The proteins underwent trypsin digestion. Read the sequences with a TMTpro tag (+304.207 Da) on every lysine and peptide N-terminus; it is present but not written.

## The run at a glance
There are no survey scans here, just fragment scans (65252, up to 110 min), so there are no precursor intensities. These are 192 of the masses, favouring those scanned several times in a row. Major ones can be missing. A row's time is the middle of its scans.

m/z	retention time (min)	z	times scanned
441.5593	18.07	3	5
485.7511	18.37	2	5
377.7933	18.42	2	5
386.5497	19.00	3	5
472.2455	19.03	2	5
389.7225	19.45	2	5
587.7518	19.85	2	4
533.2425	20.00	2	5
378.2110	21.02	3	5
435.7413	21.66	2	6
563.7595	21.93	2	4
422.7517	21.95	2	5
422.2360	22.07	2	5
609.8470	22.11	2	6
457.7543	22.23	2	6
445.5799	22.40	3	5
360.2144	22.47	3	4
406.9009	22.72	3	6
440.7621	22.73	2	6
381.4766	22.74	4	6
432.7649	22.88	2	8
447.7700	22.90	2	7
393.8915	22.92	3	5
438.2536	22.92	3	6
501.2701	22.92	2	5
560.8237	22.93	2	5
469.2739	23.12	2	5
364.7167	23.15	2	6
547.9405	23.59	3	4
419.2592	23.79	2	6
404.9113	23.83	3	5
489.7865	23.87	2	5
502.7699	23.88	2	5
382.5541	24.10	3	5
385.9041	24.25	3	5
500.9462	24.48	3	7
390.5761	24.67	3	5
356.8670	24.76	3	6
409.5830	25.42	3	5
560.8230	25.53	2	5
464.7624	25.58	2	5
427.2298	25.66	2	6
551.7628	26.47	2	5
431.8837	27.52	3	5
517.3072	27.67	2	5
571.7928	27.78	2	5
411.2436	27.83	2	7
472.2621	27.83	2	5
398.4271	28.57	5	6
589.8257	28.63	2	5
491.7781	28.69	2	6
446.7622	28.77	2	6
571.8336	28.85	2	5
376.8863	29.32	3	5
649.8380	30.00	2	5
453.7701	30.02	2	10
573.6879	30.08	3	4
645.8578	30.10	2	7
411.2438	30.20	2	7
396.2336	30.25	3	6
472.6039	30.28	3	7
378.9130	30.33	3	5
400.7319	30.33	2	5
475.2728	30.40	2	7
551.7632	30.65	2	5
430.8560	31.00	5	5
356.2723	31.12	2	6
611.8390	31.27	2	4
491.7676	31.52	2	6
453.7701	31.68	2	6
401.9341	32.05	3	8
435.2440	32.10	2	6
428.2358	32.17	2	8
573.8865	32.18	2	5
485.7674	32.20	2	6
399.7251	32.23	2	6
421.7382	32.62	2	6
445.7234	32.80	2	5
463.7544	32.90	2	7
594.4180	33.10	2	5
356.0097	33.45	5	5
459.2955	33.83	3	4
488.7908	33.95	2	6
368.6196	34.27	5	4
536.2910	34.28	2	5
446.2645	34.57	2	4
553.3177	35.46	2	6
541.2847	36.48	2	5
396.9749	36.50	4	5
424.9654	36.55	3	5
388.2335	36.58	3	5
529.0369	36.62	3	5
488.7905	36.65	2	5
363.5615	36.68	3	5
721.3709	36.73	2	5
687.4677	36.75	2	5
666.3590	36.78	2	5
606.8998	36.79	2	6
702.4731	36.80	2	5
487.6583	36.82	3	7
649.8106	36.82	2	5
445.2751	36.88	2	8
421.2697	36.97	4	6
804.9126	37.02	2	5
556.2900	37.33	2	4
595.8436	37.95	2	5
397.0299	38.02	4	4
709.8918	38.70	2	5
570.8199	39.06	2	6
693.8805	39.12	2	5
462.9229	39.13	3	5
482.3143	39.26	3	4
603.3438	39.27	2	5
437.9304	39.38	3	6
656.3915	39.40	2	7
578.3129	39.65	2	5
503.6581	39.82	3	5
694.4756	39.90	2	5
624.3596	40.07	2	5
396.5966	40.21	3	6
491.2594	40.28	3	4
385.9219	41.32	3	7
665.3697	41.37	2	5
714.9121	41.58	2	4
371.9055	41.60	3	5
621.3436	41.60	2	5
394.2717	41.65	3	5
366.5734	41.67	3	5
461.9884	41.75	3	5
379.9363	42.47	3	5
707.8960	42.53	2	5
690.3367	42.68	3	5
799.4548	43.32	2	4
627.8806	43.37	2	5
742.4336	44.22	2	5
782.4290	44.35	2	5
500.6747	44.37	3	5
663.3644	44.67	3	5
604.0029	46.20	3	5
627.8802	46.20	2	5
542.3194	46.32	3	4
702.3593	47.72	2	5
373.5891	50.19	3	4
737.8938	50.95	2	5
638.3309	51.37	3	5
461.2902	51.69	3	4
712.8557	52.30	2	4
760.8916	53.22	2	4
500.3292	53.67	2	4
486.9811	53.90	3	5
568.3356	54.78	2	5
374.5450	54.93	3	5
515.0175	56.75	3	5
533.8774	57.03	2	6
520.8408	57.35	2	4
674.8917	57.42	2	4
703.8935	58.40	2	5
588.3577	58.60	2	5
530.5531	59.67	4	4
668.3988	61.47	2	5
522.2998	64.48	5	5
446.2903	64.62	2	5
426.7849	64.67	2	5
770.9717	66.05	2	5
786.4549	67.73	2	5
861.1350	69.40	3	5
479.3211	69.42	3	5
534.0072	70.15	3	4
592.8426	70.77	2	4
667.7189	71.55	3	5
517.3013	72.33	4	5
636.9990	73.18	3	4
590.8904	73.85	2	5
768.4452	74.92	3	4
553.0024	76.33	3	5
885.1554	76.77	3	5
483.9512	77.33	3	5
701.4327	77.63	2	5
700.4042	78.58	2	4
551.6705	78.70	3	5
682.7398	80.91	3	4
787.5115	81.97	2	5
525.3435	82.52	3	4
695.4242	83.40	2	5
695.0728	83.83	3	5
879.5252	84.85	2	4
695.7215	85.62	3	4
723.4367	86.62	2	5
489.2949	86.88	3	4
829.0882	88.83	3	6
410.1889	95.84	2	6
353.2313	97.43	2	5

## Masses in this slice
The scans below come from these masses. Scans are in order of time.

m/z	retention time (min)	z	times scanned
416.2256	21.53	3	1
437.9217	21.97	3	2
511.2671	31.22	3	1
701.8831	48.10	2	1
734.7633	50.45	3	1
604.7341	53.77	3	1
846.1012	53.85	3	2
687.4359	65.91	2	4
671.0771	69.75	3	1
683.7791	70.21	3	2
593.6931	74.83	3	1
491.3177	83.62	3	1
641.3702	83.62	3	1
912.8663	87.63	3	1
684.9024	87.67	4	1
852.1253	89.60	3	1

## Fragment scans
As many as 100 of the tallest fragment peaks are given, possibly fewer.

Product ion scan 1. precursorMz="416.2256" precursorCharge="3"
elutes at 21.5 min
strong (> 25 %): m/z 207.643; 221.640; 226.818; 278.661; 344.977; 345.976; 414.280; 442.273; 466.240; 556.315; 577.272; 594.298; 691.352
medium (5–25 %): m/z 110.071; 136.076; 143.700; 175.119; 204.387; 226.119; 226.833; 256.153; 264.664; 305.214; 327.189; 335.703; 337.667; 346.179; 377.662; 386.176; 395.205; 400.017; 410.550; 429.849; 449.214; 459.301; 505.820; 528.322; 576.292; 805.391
ID: HNPQAGYR
Probability correct: 0.99
Runners-up: none in contention
Peak assignments:
y1 175.119
y3 395.205
y4 466.240
y5 594.298
y6 691.352
y6++ 346.179
y7 805.391
b1 442.273
b1++ 221.640
b2 556.315
b2++ 278.661
b3++ 327.189
y4-NH3 449.214
y5-NH3 577.272
y6-NH3++ 337.667
a1 414.280
a2 528.322
precursor-NH3+++ 410.550
internal PQ 226.119
H immonium 110.071
Y immonium 136.076
intact tag 305.214

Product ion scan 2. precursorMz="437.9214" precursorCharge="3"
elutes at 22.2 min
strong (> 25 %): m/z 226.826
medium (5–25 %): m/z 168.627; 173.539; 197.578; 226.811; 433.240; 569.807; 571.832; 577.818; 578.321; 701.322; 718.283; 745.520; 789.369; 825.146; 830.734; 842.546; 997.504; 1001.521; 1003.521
ID: no reliable match

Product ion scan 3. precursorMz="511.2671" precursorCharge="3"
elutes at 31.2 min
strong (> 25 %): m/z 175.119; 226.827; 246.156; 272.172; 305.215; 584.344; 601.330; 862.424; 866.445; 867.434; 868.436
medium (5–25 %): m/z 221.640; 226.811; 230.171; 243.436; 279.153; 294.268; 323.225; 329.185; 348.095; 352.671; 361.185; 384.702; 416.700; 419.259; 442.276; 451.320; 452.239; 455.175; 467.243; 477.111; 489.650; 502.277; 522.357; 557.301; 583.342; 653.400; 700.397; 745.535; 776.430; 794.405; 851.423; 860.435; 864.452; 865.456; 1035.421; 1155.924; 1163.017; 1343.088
ID: HDM[Oxidation]QVTVEPR
Probability correct: 0.99
Runners-up: none in contention
Peak assignments:
y1 175.119
y2 272.172
y5 601.330
y6 700.397
b1 442.276
b1++ 221.640
b2 557.301
b2++ 279.153
b3++ 352.671
b4++ 416.700
intact tag 305.215

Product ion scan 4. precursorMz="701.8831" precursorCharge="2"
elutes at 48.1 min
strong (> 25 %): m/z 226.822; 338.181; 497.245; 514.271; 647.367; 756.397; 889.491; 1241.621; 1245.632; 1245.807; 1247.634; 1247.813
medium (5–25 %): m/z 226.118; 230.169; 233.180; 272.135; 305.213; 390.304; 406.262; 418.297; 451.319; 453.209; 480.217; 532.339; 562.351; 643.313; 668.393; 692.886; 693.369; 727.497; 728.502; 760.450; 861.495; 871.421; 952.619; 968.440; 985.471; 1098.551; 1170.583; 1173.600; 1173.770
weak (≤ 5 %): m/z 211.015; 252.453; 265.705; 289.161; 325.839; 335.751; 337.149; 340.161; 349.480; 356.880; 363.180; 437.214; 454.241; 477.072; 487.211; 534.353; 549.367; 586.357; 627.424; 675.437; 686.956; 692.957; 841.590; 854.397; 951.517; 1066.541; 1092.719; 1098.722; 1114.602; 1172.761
ID: INDIEPQNR
Probability correct: 0.99
Runners-up: none in contention
Peak assignments:
y2 289.161
y4 514.271
y5 643.313
y6 756.397
y7 871.421
y8 985.471
b1 418.297
b2 532.339
b3 647.367
b4 760.450
b5 889.491
b7 1114.602
y2-NH3 272.135
y4-NH3 497.245
y7-NH3 854.397
y8-NH3 968.440
a1 390.304
a5 861.495
precursor-NH3++ 693.369
internal PQ 226.118
internal PQN 340.161
intact tag 305.213

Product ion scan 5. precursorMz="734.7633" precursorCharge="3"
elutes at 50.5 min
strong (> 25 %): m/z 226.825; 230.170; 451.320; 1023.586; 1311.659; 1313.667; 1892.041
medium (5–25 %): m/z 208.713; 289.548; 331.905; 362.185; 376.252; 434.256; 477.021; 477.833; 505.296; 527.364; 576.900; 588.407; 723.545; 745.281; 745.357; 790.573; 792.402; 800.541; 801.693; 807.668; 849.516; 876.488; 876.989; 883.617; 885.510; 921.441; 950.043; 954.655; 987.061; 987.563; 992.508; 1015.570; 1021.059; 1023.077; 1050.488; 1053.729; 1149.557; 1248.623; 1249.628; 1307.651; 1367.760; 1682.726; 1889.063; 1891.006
ID: EATGEEEVVAKK
Probability correct: 0.99
Runners-up: none in contention
Peak assignments:
y1 451.320
y2 883.617
y3 954.655
y3++ 477.833
y4 1053.729
y4++ 527.364
y5++ 576.900
b1 434.256
b2 505.296
b5 792.402
b6 921.441
b7 1050.488
b8 1149.557
b9 1248.623
b11++ 876.488
b11++ iso1 876.989
b9 iso1 1249.628

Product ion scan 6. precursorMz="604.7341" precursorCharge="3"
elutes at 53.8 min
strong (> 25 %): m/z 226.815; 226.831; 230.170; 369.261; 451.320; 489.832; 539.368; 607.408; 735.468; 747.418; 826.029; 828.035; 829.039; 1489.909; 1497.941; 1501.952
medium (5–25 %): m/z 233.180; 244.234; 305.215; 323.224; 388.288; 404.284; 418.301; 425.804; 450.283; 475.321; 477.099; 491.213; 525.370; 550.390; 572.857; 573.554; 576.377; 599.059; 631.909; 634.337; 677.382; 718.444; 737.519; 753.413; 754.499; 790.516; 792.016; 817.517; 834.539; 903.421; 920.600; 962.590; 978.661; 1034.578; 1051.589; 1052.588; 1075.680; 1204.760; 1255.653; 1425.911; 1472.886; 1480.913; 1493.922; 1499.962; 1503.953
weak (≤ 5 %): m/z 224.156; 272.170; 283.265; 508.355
ID: KIQVQGVK
Probability correct: 0.99
Runners-up: none in contention
Peak assignments:
y1 451.320
y2 550.390
y3 607.408
y4 735.468
y5 834.539
y6 962.590
y7 1075.680
b1 737.519
b1++ 369.261
b2++ 425.804
b3 978.661
b3++ 489.832
b4++ 539.368
b6++ 631.909
y4-NH3 718.444
y5-NH3 817.517
precursor-NH3+++ 599.059
intact tag 305.215

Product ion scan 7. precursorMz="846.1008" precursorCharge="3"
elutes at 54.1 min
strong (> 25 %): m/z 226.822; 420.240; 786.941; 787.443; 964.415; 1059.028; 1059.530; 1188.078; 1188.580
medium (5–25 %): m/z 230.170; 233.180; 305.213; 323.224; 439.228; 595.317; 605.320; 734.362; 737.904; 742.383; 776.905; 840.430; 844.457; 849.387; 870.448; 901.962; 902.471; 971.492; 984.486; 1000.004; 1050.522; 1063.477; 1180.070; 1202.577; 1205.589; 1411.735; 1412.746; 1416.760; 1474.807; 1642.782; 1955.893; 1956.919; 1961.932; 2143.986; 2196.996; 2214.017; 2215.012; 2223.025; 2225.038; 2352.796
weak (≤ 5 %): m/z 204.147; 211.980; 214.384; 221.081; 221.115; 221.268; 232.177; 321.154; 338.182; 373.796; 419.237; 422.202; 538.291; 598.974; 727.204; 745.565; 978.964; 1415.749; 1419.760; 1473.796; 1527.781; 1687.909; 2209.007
ID: N[Deamidated]GQEDDVGKNQFGVTYR
Probability correct: 0.99
Runners-up: none in contention
Peak assignments:
y2 338.182
y3 439.228
y4 538.291
y5 595.317
y6 742.383
y7 870.448
y8 984.486
y10 1473.796
y11++ 786.941
y12 1687.909
y12++ 844.457
y13++ 901.962
y16++ 1059.028
b1 420.240
b3 605.320
b4 734.362
b5 849.387
b6 964.415
b7 1063.477
b9++ 776.905
b12++ 971.492
b13++ 1000.004
y2-NH3 321.154
y3-NH3 422.202
y16-NH3++ 1050.522
precursor-NH3+++ 840.430
intact tag 305.213
y11++ iso1 787.443
y13++ iso1 902.471
y16++ iso1 1059.530
y10 iso1 1474.807

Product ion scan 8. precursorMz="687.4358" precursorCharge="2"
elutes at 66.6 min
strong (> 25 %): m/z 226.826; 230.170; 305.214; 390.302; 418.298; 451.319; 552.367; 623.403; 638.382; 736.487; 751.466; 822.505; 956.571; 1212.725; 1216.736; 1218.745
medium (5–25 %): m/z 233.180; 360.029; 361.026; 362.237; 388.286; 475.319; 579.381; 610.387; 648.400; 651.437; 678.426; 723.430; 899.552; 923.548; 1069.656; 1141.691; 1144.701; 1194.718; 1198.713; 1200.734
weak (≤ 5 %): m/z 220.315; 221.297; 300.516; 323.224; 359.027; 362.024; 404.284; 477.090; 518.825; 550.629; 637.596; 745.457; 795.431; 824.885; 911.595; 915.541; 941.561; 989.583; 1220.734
ID: IGYLATK
Probability correct: 0.99
Runners-up: none in contention
Peak assignments:
y1 451.319
y2 552.367
y3 623.403
y4 736.487
y5 899.552
y6 956.571
b1 418.298
b2 475.319
b3 638.382
b4 751.466
b5 822.505
b6 923.548
a1 390.302
a3 610.387
precursor-H2O++ 678.426
intact tag 305.214

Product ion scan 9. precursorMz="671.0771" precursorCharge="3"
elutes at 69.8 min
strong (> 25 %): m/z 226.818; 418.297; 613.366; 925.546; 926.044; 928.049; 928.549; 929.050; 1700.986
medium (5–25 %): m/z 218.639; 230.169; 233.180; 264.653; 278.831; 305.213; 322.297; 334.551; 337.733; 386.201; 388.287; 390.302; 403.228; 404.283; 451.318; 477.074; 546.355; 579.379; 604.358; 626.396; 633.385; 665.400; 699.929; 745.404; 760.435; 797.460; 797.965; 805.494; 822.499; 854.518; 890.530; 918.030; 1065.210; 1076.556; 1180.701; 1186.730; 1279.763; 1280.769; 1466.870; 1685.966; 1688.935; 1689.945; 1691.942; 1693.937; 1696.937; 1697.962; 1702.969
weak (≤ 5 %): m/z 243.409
ID: IQSVSKFPIVER
Probability correct: 0.95
Runners-up: none in contention
Peak assignments:
y3 403.228
y5 613.366
y6 760.435
y8 1279.763
y11++ 797.460
b1 418.297
b2 546.355
b3 633.385
b6++ 626.396
b7++ 699.929
y3-NH3 386.201
a1 390.302
precursor-NH3+++ 665.400
intact tag 305.213
y8 iso1 1280.769

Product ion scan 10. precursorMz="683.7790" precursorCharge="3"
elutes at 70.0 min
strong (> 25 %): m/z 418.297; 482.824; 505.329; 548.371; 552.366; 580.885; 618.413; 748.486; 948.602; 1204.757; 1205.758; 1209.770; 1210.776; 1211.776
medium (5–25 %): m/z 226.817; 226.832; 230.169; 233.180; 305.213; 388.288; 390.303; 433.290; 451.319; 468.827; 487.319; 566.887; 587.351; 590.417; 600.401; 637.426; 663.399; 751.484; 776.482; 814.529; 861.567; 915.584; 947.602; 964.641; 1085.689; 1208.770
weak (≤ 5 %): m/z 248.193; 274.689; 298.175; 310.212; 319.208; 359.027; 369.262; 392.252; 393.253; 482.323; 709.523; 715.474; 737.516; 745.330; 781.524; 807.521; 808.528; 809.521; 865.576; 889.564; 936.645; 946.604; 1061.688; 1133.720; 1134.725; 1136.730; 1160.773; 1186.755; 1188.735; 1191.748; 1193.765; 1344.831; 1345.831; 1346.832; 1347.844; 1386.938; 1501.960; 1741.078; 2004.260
ID: KAGVPVLIDPK
Probability correct: 0.99
Runners-up: none in contention
Peak assignments:
y1 451.319
y2 548.371
y2++ 274.689
y3 663.399
y4 776.482
y5 889.564
y7 1085.689
b1 737.516
b1++ 369.262
b3 865.576
b3++ 433.290
b4 964.641
b4++ 482.824
b5 1061.688
b6 1160.773
b6++ 580.885
b7++ 637.426
b8 1386.938
b9 1501.960
b9++ 751.484
a1 709.523
a4 936.645
internal PVL 310.212
intact tag 305.213
Looks chimeric with: ISLPVTK, 2+, precursor 683.45. Ions: b2 505.329, y2 552.366, b3 618.413, y4 748.486, b5 814.529, y5 861.567, b6 915.584, y6 948.602

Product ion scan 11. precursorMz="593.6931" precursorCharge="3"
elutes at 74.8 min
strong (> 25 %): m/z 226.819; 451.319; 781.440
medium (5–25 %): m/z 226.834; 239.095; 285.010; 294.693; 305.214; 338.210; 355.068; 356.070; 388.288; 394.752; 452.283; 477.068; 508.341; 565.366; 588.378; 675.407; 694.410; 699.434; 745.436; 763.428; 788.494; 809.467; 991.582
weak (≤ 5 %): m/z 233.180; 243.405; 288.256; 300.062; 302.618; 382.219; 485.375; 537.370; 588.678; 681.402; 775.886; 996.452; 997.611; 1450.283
ID: FLESPILSHK
Probability correct: 0.99
Runners-up: none in contention
Peak assignments:
y1 451.319
y2 588.378
y2++ 294.693
y3 675.407
y3++ 338.210
y4 788.494
y4++ 394.752
b1 452.283
b2 565.366
b3 694.410
b4 781.440
b6 991.582
b4-H2O 763.428
a2 537.370
intact tag 305.214

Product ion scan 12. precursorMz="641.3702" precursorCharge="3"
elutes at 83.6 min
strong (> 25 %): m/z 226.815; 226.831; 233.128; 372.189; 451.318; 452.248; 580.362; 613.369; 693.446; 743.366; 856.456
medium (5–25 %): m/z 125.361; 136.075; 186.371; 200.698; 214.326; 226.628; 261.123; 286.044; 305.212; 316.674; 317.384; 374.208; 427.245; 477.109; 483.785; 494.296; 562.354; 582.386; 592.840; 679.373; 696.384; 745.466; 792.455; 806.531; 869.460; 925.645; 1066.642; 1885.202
ID: M[Oxidation]YQLPYLLEK
Probability correct: 0.99
Runners-up: none in contention
Peak assignments:
y1 451.318
y2 580.362
y3 693.446
y4 806.531
y6 1066.642
b1 452.248
b3 743.366
b4 856.456
y2-H2O 562.354
b3-CH4SO 679.373
b4-CH4SO 792.455
internal LPY 374.208
Y immonium 136.075
intact tag 305.212

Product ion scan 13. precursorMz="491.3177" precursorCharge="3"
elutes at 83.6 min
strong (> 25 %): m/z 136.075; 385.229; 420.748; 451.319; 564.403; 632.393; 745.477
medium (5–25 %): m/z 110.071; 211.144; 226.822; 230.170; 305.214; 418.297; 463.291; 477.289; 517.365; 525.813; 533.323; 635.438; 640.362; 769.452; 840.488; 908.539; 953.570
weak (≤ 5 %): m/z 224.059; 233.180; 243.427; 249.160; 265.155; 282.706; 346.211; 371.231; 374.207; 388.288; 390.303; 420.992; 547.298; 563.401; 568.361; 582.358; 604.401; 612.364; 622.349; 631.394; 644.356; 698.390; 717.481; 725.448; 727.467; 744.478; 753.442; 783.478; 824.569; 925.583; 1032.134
ID: IVDLYLK
Probability correct: 0.95
Runners-up: none in contention
Peak assignments:
y1 451.319
y2 564.403
y2++ 282.706
y3 727.467
b1 418.297
b2 517.365
b3 632.393
b4 745.477
b5 908.539
a1 390.303
a3 604.401
a4 717.481
Y immonium 136.075
intact tag 305.214

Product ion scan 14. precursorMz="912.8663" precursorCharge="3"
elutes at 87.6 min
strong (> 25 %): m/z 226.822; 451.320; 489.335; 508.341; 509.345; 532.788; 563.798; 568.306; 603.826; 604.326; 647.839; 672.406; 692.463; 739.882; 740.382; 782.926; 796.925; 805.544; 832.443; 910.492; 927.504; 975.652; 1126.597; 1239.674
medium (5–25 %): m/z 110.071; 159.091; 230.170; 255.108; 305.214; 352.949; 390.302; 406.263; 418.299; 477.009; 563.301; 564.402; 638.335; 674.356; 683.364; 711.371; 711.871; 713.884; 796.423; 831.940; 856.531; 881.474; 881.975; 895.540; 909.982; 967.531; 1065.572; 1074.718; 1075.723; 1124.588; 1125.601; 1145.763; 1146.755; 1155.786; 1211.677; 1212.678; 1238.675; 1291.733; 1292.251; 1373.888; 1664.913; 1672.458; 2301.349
ID: IAPPDEHAASAGGLAVGILGALK
Probability correct: 0.99
Runners-up: none in contention
Peak assignments:
y1 451.320
y2 564.402
y4 692.463
y5 805.544
y7 975.652
y8 1074.718
y9 1145.763
b1 418.299
b2 489.335
b6 927.504
b7++ 532.788
b8++ 568.306
b9++ 603.826
b12++ 711.371
b13++ 739.882
b14++ 796.423
b15++ 831.940
b16++ 881.474
b17++ 909.982
b10-H2O++ 638.335
a1 390.302
H immonium 110.071
intact tag 305.214
b9++ iso1 604.326
b12++ iso1 711.871
b13++ iso1 740.382
b16++ iso1 881.975
y8 iso1 1075.723

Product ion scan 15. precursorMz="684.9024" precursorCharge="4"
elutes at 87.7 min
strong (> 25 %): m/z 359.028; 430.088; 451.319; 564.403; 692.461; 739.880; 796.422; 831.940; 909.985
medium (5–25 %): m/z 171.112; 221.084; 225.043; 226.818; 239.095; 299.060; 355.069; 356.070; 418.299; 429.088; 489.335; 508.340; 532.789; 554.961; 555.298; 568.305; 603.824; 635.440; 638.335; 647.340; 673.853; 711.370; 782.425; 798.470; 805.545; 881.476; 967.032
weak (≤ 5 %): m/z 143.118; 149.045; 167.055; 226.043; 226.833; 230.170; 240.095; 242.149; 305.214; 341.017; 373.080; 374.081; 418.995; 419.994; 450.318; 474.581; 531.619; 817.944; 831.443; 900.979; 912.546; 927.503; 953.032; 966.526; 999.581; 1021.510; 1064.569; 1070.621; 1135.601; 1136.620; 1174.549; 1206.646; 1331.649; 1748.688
Same neutral mass as scan 14, in a different charge state and at about the same time. The peaks in common include scan 14's b14++, b15++, b16++, b17++, y1, y2, y4 and y5.
ID: IAPPDEHAASAGGLAVGILGALK
Probability correct: 0.99
Runners-up: none in contention
Peak assignments:
y1 451.319
y2 564.403
y3 635.440
y4 692.461
y5 805.545
b1 418.299
b2 489.335
b5 798.470
b6 927.503
b7 1064.569
b7++ 532.789
b8 1135.601
b8++ 568.305
b9 1206.646
b9++ 603.824
b10++ 647.340
b12++ 711.370
b13++ 739.880
b14++ 796.422
b15++ 831.940
b16++ 881.476
b17++ 909.985
b18++ 966.526
b10-H2O++ 638.335
b11-H2O++ 673.853
b17-H2O++ 900.979
internal GL-CO 143.118
internal GL 171.112
internal GLA 242.149
intact tag 305.214
b18++ iso1 967.032

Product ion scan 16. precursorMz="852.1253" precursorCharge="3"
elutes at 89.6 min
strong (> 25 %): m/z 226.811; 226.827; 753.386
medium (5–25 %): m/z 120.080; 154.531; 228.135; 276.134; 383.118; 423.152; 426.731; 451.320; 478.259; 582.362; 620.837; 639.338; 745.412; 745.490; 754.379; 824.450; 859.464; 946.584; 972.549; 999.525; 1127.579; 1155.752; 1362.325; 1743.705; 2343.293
ID: GYNNVFQLDGGILNYMK
Probability correct: 0.99
Runners-up: none in contention
Peak assignments:
y1 451.320
y2 582.362
y3 745.412
y4 859.464
y5 972.549
b3 639.338
b4 753.386
b6 999.525
b7 1127.579
y5-NH3++ 478.259
internal GGI 228.135
F immonium 120.080

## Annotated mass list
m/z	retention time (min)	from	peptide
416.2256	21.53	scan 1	HNPQAGYR
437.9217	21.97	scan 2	not assigned
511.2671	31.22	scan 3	HDM[Oxidation]QVTVEPR
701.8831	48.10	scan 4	INDIEPQNR
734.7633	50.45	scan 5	EATGEEEVVAKK
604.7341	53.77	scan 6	KIQVQGVK
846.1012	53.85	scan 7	N[Deamidated]GQEDDVGKNQFGVTYR
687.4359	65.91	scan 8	IGYLATK
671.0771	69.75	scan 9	IQSVSKFPIVER
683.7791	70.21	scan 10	KAGVPVLIDPK
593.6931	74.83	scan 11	FLESPILSHK
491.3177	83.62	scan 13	IVDLYLK
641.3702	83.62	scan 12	M[Oxidation]YQLPYLLEK
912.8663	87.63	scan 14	IAPPDEHAASAGGLAVGILGALK
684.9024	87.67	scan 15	IAPPDEHAASAGGLAVGILGALK
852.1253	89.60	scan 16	GYNNVFQLDGGILNYMK